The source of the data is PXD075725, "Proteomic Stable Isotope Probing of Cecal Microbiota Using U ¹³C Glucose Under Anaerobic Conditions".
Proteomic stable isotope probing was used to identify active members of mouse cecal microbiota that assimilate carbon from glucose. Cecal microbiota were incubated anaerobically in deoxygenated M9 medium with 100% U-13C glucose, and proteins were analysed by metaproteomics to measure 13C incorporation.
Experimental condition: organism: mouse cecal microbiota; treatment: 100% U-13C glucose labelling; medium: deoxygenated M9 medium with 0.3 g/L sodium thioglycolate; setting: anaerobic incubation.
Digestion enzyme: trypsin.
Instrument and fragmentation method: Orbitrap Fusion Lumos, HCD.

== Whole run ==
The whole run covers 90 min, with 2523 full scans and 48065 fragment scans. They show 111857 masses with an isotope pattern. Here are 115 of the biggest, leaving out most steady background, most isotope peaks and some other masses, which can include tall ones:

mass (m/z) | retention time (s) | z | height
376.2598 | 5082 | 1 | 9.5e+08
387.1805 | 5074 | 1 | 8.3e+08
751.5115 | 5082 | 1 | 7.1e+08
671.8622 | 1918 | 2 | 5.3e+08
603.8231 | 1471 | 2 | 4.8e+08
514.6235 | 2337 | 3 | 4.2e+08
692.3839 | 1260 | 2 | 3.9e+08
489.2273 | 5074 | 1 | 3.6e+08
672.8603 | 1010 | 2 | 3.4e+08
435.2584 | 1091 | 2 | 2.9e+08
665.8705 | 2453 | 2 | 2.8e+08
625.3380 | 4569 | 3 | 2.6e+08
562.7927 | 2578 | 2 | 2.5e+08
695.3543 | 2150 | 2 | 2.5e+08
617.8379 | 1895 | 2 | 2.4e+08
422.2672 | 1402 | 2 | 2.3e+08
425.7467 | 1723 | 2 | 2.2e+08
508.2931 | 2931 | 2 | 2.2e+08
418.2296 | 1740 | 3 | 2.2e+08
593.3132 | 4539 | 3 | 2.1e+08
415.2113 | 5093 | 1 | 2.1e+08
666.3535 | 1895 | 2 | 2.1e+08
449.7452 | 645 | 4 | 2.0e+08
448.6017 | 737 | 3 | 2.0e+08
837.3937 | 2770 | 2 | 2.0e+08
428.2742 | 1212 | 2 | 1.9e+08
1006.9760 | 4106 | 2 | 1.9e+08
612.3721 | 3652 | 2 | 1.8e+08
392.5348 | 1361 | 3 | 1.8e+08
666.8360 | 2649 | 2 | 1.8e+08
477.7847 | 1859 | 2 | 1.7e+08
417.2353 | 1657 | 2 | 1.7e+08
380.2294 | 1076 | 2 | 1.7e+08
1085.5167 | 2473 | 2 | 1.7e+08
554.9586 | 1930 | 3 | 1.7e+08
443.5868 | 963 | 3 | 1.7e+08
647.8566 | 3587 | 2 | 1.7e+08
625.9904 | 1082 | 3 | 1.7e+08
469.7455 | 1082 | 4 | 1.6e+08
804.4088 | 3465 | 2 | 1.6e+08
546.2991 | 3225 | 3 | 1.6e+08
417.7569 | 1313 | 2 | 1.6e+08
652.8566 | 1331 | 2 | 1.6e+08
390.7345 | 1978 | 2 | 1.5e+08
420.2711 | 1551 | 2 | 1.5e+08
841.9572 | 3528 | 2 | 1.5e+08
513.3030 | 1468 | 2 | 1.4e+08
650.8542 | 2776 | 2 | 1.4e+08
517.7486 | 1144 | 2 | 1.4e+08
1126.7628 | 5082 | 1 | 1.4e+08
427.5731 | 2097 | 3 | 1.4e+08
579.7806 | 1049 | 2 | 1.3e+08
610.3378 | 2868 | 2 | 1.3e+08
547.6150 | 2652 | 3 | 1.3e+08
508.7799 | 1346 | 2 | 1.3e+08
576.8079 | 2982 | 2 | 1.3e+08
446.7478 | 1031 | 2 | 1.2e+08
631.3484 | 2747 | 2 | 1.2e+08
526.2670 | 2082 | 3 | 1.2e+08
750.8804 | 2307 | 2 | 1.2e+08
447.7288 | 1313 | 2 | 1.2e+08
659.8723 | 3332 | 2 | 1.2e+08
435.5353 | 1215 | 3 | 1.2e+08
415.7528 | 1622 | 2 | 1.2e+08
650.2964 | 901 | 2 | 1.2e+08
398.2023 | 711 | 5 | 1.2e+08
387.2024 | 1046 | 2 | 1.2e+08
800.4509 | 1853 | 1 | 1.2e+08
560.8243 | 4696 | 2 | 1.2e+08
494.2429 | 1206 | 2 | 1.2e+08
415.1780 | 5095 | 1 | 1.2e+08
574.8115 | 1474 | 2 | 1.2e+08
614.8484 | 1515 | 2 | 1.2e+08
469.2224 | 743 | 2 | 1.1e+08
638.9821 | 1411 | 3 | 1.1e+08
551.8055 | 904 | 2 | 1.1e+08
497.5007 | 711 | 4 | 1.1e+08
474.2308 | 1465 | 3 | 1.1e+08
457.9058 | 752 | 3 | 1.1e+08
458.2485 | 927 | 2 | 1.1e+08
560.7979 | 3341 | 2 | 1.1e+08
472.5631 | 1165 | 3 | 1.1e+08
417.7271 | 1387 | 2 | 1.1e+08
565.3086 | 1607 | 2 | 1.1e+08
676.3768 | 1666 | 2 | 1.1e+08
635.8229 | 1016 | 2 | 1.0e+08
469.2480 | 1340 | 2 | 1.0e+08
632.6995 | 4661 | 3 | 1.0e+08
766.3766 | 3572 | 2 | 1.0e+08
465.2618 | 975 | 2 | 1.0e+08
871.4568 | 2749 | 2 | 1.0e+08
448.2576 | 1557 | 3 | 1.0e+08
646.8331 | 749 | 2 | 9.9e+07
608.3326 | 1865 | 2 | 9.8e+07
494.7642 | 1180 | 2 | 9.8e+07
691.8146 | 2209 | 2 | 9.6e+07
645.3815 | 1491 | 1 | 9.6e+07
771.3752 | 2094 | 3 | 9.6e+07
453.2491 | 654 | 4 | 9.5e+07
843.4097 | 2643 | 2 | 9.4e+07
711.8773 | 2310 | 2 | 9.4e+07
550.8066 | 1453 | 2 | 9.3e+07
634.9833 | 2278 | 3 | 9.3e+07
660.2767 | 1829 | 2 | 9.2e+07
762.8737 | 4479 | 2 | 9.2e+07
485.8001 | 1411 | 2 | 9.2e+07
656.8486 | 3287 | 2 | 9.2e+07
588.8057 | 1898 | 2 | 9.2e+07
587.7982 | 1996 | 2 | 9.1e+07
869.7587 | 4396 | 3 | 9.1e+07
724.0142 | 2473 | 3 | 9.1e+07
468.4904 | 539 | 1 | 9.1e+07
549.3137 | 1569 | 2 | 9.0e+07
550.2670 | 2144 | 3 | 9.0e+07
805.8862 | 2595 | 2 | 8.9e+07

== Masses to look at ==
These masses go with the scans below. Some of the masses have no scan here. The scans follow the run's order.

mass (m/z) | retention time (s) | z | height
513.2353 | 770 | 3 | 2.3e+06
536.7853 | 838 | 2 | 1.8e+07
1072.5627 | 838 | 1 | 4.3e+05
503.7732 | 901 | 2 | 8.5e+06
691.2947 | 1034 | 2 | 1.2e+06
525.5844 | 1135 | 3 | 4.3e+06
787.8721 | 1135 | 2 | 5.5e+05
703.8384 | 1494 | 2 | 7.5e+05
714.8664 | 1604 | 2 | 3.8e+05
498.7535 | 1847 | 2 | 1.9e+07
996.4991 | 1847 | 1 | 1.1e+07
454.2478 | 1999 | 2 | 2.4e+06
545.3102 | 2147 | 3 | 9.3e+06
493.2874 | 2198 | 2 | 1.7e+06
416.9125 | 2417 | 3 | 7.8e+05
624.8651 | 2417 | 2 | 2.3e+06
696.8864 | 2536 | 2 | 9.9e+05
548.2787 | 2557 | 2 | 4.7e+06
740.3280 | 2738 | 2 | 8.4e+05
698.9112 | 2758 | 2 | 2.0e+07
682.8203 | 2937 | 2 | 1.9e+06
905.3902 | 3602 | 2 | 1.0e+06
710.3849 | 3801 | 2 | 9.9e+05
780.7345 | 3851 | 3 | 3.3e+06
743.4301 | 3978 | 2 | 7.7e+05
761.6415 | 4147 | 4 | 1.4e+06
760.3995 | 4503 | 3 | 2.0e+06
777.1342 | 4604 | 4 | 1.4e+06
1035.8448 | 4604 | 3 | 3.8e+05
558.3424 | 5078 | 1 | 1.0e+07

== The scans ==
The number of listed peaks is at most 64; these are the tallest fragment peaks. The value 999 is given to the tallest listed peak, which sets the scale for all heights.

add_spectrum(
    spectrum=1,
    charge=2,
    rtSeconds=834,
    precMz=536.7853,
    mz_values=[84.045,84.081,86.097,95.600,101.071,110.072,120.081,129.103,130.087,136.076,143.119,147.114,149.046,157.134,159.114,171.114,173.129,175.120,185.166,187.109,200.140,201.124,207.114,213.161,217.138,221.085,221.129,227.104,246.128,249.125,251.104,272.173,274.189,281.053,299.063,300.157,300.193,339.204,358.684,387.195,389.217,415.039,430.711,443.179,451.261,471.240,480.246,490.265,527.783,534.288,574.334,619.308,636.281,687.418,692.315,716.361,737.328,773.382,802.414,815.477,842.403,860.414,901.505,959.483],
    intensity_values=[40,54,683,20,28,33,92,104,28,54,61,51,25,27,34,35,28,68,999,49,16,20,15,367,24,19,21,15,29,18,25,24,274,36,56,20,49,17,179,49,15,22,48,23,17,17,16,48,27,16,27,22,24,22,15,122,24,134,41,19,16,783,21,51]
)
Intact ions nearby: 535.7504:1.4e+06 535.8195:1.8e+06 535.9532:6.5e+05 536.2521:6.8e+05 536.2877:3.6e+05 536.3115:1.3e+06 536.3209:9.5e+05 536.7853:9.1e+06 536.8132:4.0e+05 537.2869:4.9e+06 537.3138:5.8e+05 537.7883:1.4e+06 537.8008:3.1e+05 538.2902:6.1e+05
Peptide: IVSGPETDVR [0.99]
Peak identities: 84.05 -> imm. E-H2O; 86.10 -> imm. L/I; 159.11 -> VS-CO internal; 175.12 -> y1; 185.17 -> a2; 187.11 -> VS internal; 213.16 -> b2; 227.10 -> PE internal; 274.19 -> y2; 300.19 -> b3; 339.20 -> b4-H2O; 358.68 -> y6^2+; 387.20 -> y7^2+; 389.22 -> y3; 430.71 -> y8^2+; 443.18 -> PETD internal; 471.24 -> y9-H2O^2+; 480.25 -> y9^2+; 490.27 -> y4; 527.78 -> precursor-H2O^2+; 619.31 -> y5; 716.36 -> y6; 773.38 -> y7; 842.40 -> y8-H2O; 860.41 -> y8; 959.48 -> y9

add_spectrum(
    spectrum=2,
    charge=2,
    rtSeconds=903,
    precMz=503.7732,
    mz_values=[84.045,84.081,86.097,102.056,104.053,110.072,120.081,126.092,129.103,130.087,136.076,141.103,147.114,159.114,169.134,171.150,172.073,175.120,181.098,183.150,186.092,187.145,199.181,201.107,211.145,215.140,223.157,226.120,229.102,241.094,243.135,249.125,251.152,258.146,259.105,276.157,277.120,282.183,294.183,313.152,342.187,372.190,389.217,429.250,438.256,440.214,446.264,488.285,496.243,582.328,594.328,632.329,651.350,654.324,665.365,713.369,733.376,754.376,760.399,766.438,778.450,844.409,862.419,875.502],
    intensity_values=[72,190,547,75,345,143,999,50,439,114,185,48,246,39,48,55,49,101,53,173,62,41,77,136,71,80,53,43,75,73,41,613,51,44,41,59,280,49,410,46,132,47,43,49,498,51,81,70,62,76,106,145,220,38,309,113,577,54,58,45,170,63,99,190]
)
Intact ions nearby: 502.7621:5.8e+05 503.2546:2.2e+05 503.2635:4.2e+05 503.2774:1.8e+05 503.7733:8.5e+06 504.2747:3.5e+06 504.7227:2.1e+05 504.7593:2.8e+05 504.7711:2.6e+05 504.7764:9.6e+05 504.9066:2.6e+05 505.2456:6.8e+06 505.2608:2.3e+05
Peptide: MPIAGKDFK [0.99]
Peak identities: 84.08 -> imm. K-NH3; 86.10 -> imm. L/I; 104.05 -> imm. M; 120.08 -> imm. F; 129.10 -> y1-H2O; 130.09 -> y1-NH3; 147.11 -> y1; 183.15 -> PI-CO internal; 201.11 -> a2; 211.15 -> PI internal; 229.10 -> b2; 282.18 -> PIA internal; 294.18 -> y2; 342.19 -> b3; 372.19 -> AGKD internal; 429.25 -> y8-H2O^2+; 438.26 -> y8^2+; 582.33 -> PIAGKD internal; 594.33 -> y5; 665.37 -> y6; 713.37 -> b7; 778.45 -> y7; 875.50 -> y8

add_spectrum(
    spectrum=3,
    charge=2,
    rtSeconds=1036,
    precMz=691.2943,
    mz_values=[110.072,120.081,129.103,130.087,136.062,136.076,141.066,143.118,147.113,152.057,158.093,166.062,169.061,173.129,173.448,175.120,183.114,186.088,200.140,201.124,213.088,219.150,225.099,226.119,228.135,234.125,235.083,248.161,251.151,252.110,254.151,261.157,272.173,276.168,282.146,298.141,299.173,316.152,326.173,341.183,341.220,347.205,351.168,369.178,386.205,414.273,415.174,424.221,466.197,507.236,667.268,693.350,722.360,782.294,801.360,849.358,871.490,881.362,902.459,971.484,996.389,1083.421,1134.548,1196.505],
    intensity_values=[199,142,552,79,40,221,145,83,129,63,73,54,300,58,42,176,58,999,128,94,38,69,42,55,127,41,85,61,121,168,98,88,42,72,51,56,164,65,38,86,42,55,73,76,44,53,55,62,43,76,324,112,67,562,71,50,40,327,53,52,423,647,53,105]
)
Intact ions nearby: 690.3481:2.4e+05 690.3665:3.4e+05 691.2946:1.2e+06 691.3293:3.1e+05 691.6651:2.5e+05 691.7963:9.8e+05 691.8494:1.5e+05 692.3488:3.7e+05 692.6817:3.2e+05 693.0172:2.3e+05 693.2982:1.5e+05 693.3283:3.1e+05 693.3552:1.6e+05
Peptide: ANISDVDC(cam)C(cam)ATR [0.99]
Peak identities: 158.09 -> a2; 169.06 -> b2-NH3; 173.13 -> IS-CO internal; 175.12 -> y1; 183.11 -> IS-H2O internal; 186.09 -> b2; 200.14 -> NI-CO internal; 201.12 -> IS internal; 228.14 -> NI internal; 276.17 -> y2; 282.15 -> b3-NH3; 298.14 -> ISD-H2O internal; 299.17 -> b3; 316.15 -> ISD internal; 347.21 -> y3; 369.18 -> b4-NH3; 386.21 -> b4; 507.24 -> y4; 667.27 -> y5; 782.29 -> y6; 881.36 -> y7; 996.39 -> y8; 1083.42 -> y9; 1196.51 -> y10

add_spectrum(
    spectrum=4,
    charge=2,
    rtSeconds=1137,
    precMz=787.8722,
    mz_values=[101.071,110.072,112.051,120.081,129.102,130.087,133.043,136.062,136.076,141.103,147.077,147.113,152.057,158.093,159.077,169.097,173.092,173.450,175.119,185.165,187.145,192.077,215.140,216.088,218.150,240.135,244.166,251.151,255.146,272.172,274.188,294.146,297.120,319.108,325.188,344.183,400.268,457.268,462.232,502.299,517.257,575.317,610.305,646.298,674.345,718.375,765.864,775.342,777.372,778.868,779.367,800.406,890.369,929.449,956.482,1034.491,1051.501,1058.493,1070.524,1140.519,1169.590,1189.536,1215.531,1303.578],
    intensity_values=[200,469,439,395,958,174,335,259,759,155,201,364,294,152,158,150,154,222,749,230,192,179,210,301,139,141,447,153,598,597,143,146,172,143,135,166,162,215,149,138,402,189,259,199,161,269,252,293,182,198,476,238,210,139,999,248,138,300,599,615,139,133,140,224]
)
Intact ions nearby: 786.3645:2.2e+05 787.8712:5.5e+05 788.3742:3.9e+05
Peptide: ITQWRDEEMNPR [0.99]
Peak identities: 101.07 -> imm. Q; 158.09 -> y1-NH3; 175.12 -> y1; 187.15 -> a2; 215.14 -> b2; 255.15 -> y2-NH3; 272.17 -> y2; 325.19 -> b3-H2O; 517.26 -> y4; 646.30 -> y5; 775.34 -> y6; 778.87 -> precursor-H2O^2+; 779.37 -> precursor-NH3^2+; 800.41 -> b6; 890.37 -> y7; 929.45 -> b7; 1058.49 -> b8; 1189.54 -> b9; 1215.53 -> y9-NH3; 1303.58 -> b10

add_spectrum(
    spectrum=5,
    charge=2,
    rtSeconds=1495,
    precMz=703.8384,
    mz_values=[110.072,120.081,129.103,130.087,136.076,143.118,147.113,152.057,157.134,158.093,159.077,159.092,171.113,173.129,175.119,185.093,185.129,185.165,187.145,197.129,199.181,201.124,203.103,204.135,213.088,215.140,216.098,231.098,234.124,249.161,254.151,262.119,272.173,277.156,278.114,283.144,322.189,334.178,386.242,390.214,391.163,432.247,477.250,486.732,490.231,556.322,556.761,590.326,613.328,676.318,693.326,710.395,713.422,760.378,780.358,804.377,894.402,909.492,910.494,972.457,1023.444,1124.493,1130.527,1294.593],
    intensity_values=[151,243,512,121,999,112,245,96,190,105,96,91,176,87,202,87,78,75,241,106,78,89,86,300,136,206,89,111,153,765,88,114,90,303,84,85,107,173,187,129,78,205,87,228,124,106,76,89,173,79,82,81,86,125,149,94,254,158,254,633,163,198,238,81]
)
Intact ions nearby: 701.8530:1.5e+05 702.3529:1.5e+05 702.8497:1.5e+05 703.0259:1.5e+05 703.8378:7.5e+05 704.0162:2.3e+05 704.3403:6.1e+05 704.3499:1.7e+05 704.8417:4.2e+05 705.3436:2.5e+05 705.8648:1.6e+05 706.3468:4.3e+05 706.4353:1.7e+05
Peptide: IYGTPDNQQWGK [0.99]
Peak identities: 129.10 -> y1-H2O; 130.09 -> y1-NH3; 136.08 -> imm. Y; 147.11 -> y1; 159.09 -> imm. W; 204.14 -> y2; 249.16 -> a2; 277.16 -> b2; 334.18 -> b3; 390.21 -> y3; 486.73 -> y8^2+; 556.76 -> y10-H2O^2+; 760.38 -> y6; 972.46 -> y8; 1130.53 -> y10

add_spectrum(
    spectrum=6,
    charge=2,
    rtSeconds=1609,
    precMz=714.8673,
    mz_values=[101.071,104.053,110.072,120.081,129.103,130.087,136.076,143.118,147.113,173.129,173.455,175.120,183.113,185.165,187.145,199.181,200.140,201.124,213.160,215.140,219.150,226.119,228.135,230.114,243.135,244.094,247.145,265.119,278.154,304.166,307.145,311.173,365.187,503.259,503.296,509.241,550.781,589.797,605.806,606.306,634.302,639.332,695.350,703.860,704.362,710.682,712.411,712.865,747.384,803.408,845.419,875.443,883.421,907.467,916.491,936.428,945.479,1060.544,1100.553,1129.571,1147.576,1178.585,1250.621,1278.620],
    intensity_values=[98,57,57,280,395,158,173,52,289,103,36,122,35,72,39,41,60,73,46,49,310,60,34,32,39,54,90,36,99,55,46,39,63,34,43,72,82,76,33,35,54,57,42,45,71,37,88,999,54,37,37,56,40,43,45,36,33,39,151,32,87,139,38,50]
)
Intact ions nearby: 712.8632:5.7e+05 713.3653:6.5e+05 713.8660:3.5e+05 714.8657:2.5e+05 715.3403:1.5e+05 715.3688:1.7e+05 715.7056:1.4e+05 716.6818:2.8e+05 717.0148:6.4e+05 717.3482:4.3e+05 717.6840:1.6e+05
Peptide: LSQPQQLMAQER [0.99]
Peak identities: 101.07 -> imm. Q; 104.05 -> imm. M; 173.13 -> a2; 175.12 -> y1; 183.11 -> b2-H2O; 201.12 -> b2; 304.17 -> y2; 311.17 -> b3-H2O; 365.19 -> y6-H2O^2+; 503.26 -> y4; 550.78 -> y9^2+; 605.81 -> y10-H2O^2+; 606.31 -> y10-H2O^2+ isotope; 634.30 -> y5; 747.38 -> y6; 875.44 -> y7; 1100.55 -> y9

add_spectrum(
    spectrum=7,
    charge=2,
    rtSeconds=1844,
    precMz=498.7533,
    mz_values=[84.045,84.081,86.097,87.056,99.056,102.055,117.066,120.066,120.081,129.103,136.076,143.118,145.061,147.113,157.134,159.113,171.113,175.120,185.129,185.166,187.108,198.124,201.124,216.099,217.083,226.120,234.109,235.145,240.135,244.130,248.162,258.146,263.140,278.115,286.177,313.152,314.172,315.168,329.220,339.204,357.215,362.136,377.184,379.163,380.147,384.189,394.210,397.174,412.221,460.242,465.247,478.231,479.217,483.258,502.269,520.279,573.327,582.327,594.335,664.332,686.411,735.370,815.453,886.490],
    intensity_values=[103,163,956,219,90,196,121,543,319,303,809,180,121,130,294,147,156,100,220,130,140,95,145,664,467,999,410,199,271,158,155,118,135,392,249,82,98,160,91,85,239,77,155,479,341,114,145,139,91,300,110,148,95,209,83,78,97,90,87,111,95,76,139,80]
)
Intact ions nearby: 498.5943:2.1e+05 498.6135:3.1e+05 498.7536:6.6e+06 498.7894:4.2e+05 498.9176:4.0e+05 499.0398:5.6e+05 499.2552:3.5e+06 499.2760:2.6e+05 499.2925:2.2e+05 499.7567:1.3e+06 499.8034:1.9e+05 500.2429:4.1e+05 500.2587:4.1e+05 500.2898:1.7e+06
Peptide: GSVASVVYNT [0.99]
Peak identities: 87.06 -> imm. N; 102.06 -> y1-H2O; 117.07 -> a2; 120.07 -> y1; 136.08 -> imm. Y; 143.12 -> VA-CO internal; 145.06 -> b2; 159.11 -> SV-CO internal; 171.11 -> VA internal; 187.11 -> SV internal; 216.10 -> y2-H2O; 217.08 -> y2-NH3; 226.12 -> b3-H2O; 234.11 -> y2; 235.15 -> VY-CO internal; 240.14 -> SVA-H2O internal; 244.13 -> b3; 258.15 -> SVA internal; 263.14 -> VY internal; 278.12 -> YN internal; 286.18 -> SVV internal; 315.17 -> b4; 357.22 -> VASV internal; 377.18 -> VYN internal; 379.16 -> y3-H2O; 380.15 -> y3-NH3; 384.19 -> b5-H2O; 397.17 -> y3; 478.23 -> y4-H2O; 479.22 -> y4-NH3; 483.26 -> b6-H2O; 582.33 -> b7-H2O; 664.33 -> y6-H2O; 735.37 -> y7-H2O

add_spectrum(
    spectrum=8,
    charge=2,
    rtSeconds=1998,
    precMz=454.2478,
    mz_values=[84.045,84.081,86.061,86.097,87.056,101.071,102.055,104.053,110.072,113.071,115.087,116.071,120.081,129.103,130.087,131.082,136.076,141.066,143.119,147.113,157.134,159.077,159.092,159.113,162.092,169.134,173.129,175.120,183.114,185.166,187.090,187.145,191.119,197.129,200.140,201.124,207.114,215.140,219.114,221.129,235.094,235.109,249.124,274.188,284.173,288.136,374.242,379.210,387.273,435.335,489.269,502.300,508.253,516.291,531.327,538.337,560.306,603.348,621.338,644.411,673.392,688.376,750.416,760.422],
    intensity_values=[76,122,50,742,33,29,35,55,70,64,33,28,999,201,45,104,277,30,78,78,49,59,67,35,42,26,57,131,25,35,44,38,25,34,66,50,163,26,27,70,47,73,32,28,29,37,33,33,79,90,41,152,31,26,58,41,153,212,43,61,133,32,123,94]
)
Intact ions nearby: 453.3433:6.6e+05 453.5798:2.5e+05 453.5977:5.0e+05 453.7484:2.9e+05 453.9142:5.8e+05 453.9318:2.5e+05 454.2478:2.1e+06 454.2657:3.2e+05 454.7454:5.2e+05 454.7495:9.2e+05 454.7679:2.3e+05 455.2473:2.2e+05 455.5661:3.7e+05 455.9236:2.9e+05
Peptide: FSIADNLK [0.99]
Peak identities: 84.08 -> imm. K-NH3; 86.10 -> imm. L/I; 87.06 -> imm. N; 120.08 -> imm. F; 129.10 -> y1-H2O; 130.09 -> y1-NH3; 147.11 -> y1; 173.13 -> SI-CO internal; 183.11 -> SI-H2O internal; 201.12 -> SI internal; 207.11 -> a2; 235.11 -> b2; 374.24 -> y3; 489.27 -> y4; 560.31 -> y5; 673.39 -> y6; 760.42 -> y7

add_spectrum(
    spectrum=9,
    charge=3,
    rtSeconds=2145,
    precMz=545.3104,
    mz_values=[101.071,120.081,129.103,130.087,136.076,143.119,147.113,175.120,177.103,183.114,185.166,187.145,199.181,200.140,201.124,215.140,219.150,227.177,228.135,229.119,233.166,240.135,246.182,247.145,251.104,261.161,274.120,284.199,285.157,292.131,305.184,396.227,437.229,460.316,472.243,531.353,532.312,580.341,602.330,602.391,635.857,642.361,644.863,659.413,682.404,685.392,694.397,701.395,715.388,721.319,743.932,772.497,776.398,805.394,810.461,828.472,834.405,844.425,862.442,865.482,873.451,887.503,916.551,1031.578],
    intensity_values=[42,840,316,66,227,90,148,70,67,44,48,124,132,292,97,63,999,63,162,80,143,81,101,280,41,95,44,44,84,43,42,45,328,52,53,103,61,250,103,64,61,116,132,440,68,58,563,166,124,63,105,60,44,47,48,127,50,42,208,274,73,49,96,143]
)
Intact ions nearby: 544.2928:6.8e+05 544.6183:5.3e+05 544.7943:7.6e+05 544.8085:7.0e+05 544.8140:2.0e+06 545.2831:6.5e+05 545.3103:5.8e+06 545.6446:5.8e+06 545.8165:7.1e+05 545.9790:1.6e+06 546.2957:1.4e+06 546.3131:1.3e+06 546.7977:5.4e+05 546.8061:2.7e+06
Peptide: FVVEKDGSIGAATIVK [0.99]
Peak identities: 120.08 -> imm. F; 129.10 -> y1-H2O; 130.09 -> y1-NH3; 147.11 -> y1; 183.11 -> SI-H2O internal; 187.15 -> TI-CO internal; 201.12 -> SI internal; 215.14 -> TI internal; 219.15 -> a2; 229.12 -> VE internal; 246.18 -> y2; 247.15 -> b2; 460.32 -> y4; 472.24 -> VEKD internal; 531.35 -> y5; 580.34 -> y12^2+; 602.39 -> y6; 635.86 -> y13-H2O^2+; 644.86 -> y13^2+; 659.41 -> y7; 685.39 -> y14-H2O^2+; 694.40 -> y14^2+; 743.93 -> y15^2+; 772.50 -> y8; 844.43 -> b8-H2O; 862.44 -> b8; 916.55 -> y10; 1031.58 -> y11

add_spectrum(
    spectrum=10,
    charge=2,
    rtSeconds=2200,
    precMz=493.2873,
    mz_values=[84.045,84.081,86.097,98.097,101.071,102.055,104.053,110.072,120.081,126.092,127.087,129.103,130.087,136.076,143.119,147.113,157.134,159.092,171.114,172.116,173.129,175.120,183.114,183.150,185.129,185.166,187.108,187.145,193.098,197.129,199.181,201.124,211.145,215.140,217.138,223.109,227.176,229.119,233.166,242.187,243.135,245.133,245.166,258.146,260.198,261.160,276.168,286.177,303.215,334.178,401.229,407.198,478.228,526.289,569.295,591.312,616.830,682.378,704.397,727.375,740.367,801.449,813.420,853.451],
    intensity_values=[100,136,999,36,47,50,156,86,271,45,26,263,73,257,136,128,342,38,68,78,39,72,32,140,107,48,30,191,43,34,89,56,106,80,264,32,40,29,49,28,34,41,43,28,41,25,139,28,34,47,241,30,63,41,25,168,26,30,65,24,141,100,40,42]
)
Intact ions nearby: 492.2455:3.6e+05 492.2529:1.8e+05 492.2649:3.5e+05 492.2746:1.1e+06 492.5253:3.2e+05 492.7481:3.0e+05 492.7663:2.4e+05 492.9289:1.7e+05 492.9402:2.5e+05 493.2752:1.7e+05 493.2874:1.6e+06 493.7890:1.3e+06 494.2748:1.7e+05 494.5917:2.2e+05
Peptide: ALPLLSDTR [0.95]
Peak identities: 86.10 -> imm. L/I; 157.13 -> a2; 175.12 -> y1; 185.13 -> b2; 276.17 -> y2; 401.23 -> y7^2+; 478.23 -> y4; 526.29 -> PLLSD internal; 591.31 -> y5; 704.40 -> y6; 801.45 -> y7

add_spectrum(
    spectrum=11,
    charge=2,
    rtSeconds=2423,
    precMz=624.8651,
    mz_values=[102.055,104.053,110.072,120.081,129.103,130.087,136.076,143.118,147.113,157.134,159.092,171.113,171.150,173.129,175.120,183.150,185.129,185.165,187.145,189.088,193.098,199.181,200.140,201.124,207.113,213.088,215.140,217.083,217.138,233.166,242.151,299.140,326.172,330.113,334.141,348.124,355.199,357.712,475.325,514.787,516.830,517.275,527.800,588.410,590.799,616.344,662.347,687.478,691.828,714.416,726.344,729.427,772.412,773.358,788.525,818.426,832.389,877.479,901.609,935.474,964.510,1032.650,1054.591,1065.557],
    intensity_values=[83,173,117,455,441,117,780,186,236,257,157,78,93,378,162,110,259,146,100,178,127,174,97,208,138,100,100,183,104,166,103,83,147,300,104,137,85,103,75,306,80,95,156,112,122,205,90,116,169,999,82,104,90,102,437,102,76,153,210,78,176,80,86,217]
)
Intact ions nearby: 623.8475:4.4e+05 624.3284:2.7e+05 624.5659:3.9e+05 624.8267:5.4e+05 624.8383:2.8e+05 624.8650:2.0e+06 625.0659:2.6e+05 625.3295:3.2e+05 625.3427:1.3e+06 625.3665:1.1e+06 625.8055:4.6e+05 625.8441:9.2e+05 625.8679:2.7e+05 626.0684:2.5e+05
Peptide: DTMITVISLKK [0.99]
Peak identities: 104.05 -> imm. M; 129.10 -> y1-H2O; 130.09 -> y1-NH3; 147.11 -> y1; 189.09 -> a2; 217.08 -> b2; 330.11 -> b3-H2O; 348.12 -> b3; 475.33 -> y4; 516.83 -> y9^2+; 588.41 -> y5; 687.48 -> y6; 788.53 -> y7; 901.61 -> y8; 1032.65 -> y9

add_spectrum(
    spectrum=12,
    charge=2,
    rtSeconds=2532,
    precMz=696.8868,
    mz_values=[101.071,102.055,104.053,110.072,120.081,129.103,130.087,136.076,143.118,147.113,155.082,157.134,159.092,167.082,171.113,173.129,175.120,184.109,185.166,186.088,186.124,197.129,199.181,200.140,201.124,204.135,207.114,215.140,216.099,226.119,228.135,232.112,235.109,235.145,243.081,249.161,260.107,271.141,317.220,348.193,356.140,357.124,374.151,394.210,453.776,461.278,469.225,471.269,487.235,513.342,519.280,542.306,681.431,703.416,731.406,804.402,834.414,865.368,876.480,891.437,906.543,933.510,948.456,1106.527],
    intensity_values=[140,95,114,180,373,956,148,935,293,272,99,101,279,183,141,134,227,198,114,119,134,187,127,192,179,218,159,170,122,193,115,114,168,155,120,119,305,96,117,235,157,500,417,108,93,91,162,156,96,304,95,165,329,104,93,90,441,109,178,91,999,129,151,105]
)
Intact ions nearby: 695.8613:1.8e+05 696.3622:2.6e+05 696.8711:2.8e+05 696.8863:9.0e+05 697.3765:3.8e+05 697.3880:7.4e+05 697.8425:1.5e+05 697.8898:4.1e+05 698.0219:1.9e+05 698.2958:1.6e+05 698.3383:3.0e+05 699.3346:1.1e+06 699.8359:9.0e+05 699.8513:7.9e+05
Peptide: QMNLPGAPAPVIGK [0.99]
Peak identities: 101.07 -> a1; 104.05 -> imm. M; 129.10 -> y1-H2O; 130.09 -> y1-NH3; 147.11 -> y1; 186.12 -> y2-H2O; 204.14 -> y2; 226.12 -> PGA internal; 232.11 -> a2; 243.08 -> b2-NH3; 260.11 -> b2; 317.22 -> y3; 356.14 -> b3-H2O; 357.12 -> b3-NH3; 374.15 -> b3; 394.21 -> PGAPA internal; 453.78 -> y10^2+; 469.23 -> b4-H2O; 487.24 -> b4; 513.34 -> y5; 681.43 -> y7; 906.54 -> y10

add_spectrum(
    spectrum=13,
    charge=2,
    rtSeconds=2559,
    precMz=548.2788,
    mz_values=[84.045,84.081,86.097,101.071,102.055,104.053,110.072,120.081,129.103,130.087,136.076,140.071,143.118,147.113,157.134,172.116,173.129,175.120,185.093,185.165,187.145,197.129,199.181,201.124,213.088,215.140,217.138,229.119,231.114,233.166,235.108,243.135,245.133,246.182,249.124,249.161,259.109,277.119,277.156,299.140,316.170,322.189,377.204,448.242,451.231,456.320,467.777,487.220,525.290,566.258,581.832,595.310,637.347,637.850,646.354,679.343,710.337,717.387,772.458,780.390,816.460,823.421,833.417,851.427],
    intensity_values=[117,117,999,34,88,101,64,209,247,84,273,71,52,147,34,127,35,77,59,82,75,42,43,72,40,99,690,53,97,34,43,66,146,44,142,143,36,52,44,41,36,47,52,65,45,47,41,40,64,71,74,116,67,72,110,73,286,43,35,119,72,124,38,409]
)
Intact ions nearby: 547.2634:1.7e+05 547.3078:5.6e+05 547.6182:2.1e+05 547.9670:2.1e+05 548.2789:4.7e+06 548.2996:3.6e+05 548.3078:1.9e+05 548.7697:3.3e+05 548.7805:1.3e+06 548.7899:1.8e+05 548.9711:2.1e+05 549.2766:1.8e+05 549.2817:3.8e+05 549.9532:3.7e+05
Peptide: MIATIDEFR [0.99]
Peak identities: 84.05 -> imm. E-H2O; 86.10 -> imm. L/I; 102.06 -> imm. E; 104.05 -> imm. M; 120.08 -> imm. F; 175.12 -> y1; 187.15 -> TI-CO internal; 197.13 -> TI-H2O internal; 201.12 -> ID-CO internal; 215.14 -> TI internal; 217.14 -> a2; 229.12 -> ID internal; 245.13 -> b2; 249.12 -> EF-CO internal; 259.11 -> EF-H2O internal; 277.12 -> EF internal; 316.17 -> b3; 322.19 -> y2; 451.23 -> y3; 566.26 -> y4; 679.34 -> y5; 780.39 -> y6; 833.42 -> y7-H2O; 851.43 -> y7

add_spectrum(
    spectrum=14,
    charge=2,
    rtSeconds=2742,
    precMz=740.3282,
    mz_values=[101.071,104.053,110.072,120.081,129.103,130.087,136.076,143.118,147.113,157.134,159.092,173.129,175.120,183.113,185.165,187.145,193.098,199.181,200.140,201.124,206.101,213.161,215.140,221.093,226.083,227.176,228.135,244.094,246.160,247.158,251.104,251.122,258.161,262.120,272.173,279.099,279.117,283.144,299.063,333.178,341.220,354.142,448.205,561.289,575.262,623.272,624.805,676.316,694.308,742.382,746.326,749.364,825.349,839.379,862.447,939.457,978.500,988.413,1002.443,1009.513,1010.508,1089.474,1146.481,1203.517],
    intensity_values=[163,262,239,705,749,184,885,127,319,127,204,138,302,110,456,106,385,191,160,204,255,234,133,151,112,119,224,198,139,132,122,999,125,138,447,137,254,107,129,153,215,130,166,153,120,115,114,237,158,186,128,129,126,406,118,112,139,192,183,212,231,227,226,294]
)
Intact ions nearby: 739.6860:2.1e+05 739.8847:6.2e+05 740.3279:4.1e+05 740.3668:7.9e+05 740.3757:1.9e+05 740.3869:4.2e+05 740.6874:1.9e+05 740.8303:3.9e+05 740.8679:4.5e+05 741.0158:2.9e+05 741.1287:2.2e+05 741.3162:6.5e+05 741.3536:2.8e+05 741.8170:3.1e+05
Peptide: GYISAYMATDMEK [0.99]
Peak identities: 104.05 -> imm. M; 129.10 -> y1-H2O; 130.09 -> y1-NH3; 136.08 -> imm. Y; 147.11 -> y1; 193.10 -> a2; 221.09 -> b2; 623.27 -> y5; 694.31 -> y6; 825.35 -> y7; 839.38 -> b8-H2O; 988.41 -> y8; 1146.48 -> y10
Looks chimeric with: MFNSYYDLDADK/2 at m/z 741.32, with 279.12 -> b2; 333.18 -> y3; 448.21 -> y4; 561.29 -> y5; 676.32 -> y6; 1002.44 -> y8; 1089.47 -> y9; 1203.52 -> y10

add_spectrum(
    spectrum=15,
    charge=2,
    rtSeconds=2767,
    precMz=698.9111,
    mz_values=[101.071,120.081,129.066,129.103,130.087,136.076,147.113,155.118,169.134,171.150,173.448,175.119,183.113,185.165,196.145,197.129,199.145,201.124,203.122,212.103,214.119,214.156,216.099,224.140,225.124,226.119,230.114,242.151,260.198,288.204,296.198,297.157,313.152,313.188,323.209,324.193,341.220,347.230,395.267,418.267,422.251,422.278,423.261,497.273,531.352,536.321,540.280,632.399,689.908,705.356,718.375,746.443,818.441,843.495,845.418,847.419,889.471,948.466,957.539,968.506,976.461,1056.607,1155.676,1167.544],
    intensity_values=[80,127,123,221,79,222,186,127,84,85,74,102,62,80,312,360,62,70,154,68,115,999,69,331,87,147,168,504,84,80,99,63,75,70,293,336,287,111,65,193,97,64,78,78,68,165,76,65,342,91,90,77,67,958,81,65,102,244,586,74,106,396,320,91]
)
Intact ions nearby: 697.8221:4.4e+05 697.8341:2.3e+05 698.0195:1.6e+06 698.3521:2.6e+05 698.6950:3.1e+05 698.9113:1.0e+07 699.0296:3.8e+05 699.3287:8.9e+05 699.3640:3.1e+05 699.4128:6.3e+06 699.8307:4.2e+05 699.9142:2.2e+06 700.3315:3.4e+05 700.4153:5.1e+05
Peptide: QIVVNPNTIASIK [0.99]
Peak identities: 101.07 -> a1; 129.10 -> y1-H2O; 130.09 -> y1-NH3; 147.11 -> y1; 171.15 -> VV-CO internal; 183.11 -> SI-H2O internal; 199.15 -> VV internal; 201.12 -> SI internal; 212.10 -> NP internal; 214.12 -> VN internal; 214.16 -> a2; 216.10 -> NT internal; 224.14 -> b2-H2O; 225.12 -> b2-NH3; 242.15 -> b2; 260.20 -> y2; 313.15 -> PNT internal; 313.19 -> VVN internal; 323.21 -> b3-H2O; 324.19 -> b3-NH3; 341.22 -> b3; 347.23 -> y3; 418.27 -> y4; 422.25 -> y8^2+; 422.28 -> b4-H2O; 423.26 -> b4-NH3; 497.27 -> PNTIA internal; 531.35 -> y5; 536.32 -> b5-H2O; 632.40 -> y6; 689.91 -> precursor-H2O^2+; 746.44 -> y7; 843.50 -> y8; 957.54 -> y9; 1056.61 -> y10; 1155.68 -> y11

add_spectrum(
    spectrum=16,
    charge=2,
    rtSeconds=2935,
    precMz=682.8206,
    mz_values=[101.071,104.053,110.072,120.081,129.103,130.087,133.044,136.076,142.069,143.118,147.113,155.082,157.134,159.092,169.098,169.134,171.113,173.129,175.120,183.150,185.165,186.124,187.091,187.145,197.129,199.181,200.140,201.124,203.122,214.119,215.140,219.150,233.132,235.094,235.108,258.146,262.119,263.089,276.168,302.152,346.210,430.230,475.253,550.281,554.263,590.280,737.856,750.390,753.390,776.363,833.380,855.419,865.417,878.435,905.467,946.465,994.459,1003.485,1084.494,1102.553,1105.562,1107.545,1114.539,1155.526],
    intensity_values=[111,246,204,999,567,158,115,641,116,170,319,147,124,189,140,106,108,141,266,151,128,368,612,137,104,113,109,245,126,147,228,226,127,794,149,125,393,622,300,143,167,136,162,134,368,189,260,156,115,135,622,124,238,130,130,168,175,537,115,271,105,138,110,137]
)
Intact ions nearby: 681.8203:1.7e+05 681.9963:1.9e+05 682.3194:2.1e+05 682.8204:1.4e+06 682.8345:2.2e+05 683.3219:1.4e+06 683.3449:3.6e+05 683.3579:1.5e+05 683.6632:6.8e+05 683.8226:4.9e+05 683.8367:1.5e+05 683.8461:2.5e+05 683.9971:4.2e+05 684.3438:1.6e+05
Peptide: MMVGLGWDEAQK [0.99]
Peak identities: 101.07 -> imm. Q; 104.05 -> imm. M; 129.10 -> y1-H2O; 130.09 -> y1-NH3; 147.11 -> y1; 159.09 -> imm. W; 235.09 -> a2; 258.15 -> y2-NH3; 263.09 -> b2; 346.21 -> y3; 475.25 -> y4; 590.28 -> y5; 776.36 -> y6; 833.38 -> y7; 946.47 -> y8; 1003.49 -> y9; 1102.55 -> y10

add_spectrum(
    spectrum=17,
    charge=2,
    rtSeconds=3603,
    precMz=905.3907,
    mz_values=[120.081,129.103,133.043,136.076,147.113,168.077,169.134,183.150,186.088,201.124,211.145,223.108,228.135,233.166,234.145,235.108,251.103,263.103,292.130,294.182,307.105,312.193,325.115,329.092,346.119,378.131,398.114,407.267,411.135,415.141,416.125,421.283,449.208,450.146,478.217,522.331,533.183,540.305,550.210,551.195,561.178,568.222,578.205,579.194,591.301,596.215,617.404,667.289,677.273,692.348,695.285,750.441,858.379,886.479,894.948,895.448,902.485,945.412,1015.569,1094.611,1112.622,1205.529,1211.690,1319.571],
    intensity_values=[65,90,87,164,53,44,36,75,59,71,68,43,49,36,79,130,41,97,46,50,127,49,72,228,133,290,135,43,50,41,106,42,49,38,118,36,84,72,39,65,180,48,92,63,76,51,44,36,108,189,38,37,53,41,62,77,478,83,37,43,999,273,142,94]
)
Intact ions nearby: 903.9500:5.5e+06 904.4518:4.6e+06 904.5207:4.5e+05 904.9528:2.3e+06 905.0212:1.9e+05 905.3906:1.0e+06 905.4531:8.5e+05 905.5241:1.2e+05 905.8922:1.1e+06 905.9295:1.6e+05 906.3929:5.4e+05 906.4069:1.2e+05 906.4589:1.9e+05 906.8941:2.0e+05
Peptide: DFDINPYSYSMNTSR [0.90]
Peak identities: 120.08 -> imm. F; 136.08 -> imm. Y; 235.11 -> a2; 263.10 -> b2; 378.13 -> b3; 858.38 -> y7; 945.41 -> y8; 1205.53 -> y10; 1319.57 -> y11

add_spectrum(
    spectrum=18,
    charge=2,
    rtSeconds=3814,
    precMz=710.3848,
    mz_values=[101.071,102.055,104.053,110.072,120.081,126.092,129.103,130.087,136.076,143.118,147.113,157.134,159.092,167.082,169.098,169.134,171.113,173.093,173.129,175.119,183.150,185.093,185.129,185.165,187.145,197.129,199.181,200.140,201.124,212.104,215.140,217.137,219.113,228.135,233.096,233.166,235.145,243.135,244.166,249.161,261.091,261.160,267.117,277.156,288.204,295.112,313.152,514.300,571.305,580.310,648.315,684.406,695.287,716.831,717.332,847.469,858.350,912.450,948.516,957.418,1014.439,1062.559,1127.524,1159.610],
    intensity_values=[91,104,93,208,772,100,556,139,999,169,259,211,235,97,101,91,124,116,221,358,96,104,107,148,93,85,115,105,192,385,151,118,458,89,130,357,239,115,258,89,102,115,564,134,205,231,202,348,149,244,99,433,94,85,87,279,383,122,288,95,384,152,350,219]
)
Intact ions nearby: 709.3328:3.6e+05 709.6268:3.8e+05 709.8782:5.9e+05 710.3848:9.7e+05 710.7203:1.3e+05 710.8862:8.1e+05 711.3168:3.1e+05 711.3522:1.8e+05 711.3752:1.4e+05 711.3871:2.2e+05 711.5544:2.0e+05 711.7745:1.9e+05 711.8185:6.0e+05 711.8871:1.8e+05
Peptide: LFPNTYGLPEIR [0.99]
Peak identities: 102.06 -> imm. E; 120.08 -> imm. F; 136.08 -> imm. Y; 175.12 -> y1; 233.17 -> a2; 261.16 -> b2; 288.20 -> y2; 313.15 -> PNT internal; 514.30 -> y4; 571.31 -> y10-H2O^2+; 580.31 -> y10^2+; 684.41 -> y6; 847.47 -> y7; 948.52 -> y8; 1062.56 -> y9; 1159.61 -> y10

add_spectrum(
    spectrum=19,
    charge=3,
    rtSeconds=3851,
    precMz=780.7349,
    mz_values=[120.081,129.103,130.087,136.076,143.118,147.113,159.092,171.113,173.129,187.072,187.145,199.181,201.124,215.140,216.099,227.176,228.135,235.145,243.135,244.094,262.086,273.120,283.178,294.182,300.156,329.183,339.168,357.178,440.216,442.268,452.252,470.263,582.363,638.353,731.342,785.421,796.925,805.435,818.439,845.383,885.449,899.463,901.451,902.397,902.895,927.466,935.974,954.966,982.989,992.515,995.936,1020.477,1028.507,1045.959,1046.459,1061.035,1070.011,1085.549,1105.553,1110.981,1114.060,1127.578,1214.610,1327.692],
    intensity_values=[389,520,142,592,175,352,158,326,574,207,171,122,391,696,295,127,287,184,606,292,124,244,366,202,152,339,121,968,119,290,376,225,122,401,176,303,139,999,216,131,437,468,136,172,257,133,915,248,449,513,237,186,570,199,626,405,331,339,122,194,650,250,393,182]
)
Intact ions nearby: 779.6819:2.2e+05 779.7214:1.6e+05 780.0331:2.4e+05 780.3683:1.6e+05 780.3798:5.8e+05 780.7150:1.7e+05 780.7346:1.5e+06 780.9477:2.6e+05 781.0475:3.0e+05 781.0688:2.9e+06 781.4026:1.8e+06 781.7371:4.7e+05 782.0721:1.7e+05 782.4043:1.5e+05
Peptide: LGGEITC(cam)PGKLSVENFSVSAFK [0.99]
Peak identities: 120.08 -> imm. F; 129.10 -> y1-H2O; 130.09 -> y1-NH3; 143.12 -> a2; 147.11 -> y1; 171.11 -> b2; 173.13 -> LS-CO internal; 187.07 -> GE internal; 187.15 -> IT-CO internal; 201.12 -> LS internal; 215.14 -> IT internal; 216.10 -> EN-CO internal; 228.14 -> b3; 243.14 -> EI internal; 244.09 -> EN internal; 262.09 -> TC(cam) internal; 283.18 -> PGK internal; 294.18 -> y2; 300.16 -> GEI internal; 329.18 -> a4; 339.17 -> b4-H2O; 357.18 -> b4; 442.27 -> a5; 452.25 -> y4; 470.26 -> b5; 582.36 -> PGKLSV internal; 638.35 -> y6; 731.34 -> b7; 785.42 -> y7; 796.93 -> y15-NH3^2+; 805.44 -> y15^2+; 885.45 -> y16^2+; 899.46 -> y8; 927.47 -> y17-NH3^2+; 935.97 -> y17^2+; 992.52 -> y18^2+; 1028.51 -> y9; 1085.55 -> y20^2+; 1105.55 -> y21-NH3^2+; 1114.06 -> y21^2+; 1127.58 -> y10; 1214.61 -> y11; 1327.69 -> y12

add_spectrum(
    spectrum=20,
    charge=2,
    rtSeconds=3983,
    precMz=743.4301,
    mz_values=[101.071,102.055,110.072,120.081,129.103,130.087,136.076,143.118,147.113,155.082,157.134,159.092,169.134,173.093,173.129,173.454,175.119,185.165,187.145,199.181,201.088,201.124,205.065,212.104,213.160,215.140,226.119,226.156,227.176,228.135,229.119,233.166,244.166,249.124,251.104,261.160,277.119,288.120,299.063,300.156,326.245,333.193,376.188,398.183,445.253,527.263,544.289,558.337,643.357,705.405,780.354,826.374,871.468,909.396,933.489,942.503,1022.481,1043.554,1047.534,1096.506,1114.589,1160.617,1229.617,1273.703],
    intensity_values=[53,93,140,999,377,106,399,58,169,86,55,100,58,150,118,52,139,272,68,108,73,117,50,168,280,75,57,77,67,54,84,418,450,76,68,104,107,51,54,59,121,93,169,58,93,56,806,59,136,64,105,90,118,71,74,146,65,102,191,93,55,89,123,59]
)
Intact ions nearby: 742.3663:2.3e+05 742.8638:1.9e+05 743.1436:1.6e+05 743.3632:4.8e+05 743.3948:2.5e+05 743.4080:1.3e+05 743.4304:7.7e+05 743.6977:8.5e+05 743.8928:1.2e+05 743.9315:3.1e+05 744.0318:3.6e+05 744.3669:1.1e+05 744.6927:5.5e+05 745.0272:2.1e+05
Peptide: IVLLNNNFLGNVR [0.99]
Peak identities: 120.08 -> imm. F; 175.12 -> y1; 185.17 -> a2; 213.16 -> b2; 326.25 -> b3; 445.25 -> y4; 558.34 -> y5; 705.41 -> y6; 933.49 -> y8; 1047.53 -> y9; 1160.62 -> y10; 1273.70 -> y11

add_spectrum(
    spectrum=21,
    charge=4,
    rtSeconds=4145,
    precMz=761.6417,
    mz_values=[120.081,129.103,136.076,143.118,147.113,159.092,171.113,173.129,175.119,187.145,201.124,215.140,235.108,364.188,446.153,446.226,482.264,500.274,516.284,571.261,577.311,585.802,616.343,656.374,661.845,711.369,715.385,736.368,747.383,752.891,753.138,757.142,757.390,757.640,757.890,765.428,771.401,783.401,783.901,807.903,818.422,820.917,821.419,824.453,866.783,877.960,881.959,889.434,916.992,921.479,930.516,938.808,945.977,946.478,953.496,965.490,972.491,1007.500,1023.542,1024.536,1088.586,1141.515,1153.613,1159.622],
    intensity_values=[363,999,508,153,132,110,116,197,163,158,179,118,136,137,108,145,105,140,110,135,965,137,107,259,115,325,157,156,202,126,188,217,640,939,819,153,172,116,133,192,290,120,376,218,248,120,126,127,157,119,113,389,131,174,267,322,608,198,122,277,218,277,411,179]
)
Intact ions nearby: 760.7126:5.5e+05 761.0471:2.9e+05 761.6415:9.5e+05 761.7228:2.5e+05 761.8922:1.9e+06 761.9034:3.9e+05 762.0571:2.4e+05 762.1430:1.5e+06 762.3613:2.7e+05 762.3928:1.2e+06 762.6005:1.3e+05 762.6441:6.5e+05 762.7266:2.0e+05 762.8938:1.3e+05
Peptide: KTTDIRPIWC(cam)EVDYLPGPHGTAIFTR [0.90]
Peak identities: 120.08 -> imm. F; 136.08 -> imm. Y; 159.09 -> imm. W; 175.12 -> y1; 446.23 -> b4; 500.27 -> y9^2+; 577.31 -> y11^2+; 715.39 -> y13^2+; 757.14 -> precursor-H2O^4+; 757.39 -> precursor-NH3^4+; 757.64 -> precursor-NH3^4+ isotope; 757.89 -> precursor-NH3^4+ 2nd isotope; 765.43 -> y7; 807.90 -> b13^2+; 866.78 -> y22^3+; 889.43 -> b14^2+; 938.81 -> y24^3+; 945.98 -> b15^2+; 946.48 -> b15^2+ isotope; 972.49 -> y25^3+; 1153.61 -> y11
Looks chimeric with: DSENPLRAEEIAEITQFTSK/3 at m/z 760.04, with 147.11 -> y1; 446.15 -> b4; 482.26 -> y4; 711.37 -> y6; 824.45 -> y7; 953.50 -> y8; 1024.54 -> y9; 1141.52 -> b10

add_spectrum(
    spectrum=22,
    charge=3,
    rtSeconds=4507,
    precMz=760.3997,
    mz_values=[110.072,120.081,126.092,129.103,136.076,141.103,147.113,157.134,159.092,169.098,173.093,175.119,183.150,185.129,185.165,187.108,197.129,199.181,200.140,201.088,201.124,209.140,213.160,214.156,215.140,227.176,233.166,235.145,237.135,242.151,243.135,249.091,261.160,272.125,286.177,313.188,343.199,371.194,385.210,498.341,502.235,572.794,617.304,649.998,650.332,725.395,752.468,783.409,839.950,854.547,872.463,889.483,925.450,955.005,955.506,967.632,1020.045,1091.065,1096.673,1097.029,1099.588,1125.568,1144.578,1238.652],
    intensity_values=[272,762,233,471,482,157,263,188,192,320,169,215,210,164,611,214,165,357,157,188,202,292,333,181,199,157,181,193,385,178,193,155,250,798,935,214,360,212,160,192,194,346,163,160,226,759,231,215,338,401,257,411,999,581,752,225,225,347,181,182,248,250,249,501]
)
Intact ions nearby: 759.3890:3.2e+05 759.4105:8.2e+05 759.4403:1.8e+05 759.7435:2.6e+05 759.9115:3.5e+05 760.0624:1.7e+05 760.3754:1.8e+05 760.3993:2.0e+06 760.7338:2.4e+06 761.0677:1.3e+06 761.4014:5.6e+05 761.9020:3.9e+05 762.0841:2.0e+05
Peptide: VGDVMVITDHINLFPENPLR [0.90]
Peak identities: 110.07 -> imm. H; 120.08 -> imm. F; 129.10 -> a2; 175.12 -> y1; 272.13 -> b3; 343.20 -> a4; 371.19 -> b4; 502.24 -> b5; 725.40 -> y6; 783.41 -> y13^2+; 839.95 -> y14^2+; 872.46 -> y7; 889.48 -> y15^2+; 955.01 -> y16^2+; 955.51 -> y16^2+ isotope; 1099.59 -> y9

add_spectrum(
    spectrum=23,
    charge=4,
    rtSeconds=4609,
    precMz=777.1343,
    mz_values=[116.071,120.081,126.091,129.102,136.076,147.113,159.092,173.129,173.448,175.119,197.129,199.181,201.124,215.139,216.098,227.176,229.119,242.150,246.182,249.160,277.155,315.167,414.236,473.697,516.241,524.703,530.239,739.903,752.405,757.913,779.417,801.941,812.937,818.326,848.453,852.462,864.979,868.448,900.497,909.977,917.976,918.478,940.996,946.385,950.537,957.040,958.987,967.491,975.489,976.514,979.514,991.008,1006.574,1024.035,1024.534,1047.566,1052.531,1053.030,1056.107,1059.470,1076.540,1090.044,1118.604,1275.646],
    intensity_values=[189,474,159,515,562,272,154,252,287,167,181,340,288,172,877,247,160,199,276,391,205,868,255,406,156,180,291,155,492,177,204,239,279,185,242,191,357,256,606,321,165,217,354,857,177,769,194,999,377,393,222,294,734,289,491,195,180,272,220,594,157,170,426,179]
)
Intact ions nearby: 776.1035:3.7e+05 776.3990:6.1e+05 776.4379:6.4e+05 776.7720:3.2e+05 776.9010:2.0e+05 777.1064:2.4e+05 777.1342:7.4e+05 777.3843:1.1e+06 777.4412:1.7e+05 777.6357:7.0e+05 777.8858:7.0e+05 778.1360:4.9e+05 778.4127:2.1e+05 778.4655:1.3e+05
Peptide: SNNHMYAQIIDDTVGNTIAAASTLDKDVK [0.90]
Peak identities: 129.10 -> y1-H2O; 136.08 -> imm. Y; 147.11 -> y1; 246.18 -> y2; 473.70 -> b8^2+; 530.24 -> b9^2+; 752.41 -> y15^2+; 801.94 -> y16^2+; 818.33 -> b7; 852.46 -> y17^2+; 909.98 -> y18^2+; 946.39 -> b8; 967.49 -> y19^2+; 1024.04 -> y20^2+; 1024.53 -> y20^2+ isotope; 1047.57 -> y10; 1059.47 -> b9; 1118.60 -> y11

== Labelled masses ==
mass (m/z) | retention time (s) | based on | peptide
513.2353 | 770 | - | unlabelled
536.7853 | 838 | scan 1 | IVSGPETDVR
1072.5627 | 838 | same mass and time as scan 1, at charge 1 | IVSGPETDVR
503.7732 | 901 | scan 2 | MPIAGKDFK
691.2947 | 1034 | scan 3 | ANISDVDC(cam)C(cam)ATR
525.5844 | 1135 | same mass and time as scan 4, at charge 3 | ITQWRDEEMNPR
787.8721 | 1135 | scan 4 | ITQWRDEEMNPR
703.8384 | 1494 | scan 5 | IYGTPDNQQWGK
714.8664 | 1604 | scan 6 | LSQPQQLMAQER
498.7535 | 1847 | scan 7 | GSVASVVYNT
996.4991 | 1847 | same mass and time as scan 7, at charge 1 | GSVASVVYNT
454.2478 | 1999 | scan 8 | FSIADNLK
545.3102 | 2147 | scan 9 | FVVEKDGSIGAATIVK
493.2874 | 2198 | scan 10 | ALPLLSDTR
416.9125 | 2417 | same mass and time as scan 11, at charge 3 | DTMITVISLKK
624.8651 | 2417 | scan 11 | DTMITVISLKK
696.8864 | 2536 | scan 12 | QMNLPGAPAPVIGK
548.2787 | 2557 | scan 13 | MIATIDEFR
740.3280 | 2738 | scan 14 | GYISAYMATDMEK
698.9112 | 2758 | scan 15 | QIVVNPNTIASIK
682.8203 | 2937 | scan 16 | MMVGLGWDEAQK
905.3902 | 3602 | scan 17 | DFDINPYSYSMNTSR
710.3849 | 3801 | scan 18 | LFPNTYGLPEIR
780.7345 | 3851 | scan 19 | LGGEITC(cam)PGKLSVENFSVSAFK
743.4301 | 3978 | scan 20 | IVLLNNNFLGNVR
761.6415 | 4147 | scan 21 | KTTDIRPIWC(cam)EVDYLPGPHGTAIFTR
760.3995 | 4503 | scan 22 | VGDVMVITDHINLFPENPLR
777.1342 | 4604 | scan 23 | SNNHMYAQIIDDTVGNTIAAASTLDKDVK
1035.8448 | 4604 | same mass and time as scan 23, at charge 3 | SNNHMYAQIIDDTVGNTIAAASTLDKDVK
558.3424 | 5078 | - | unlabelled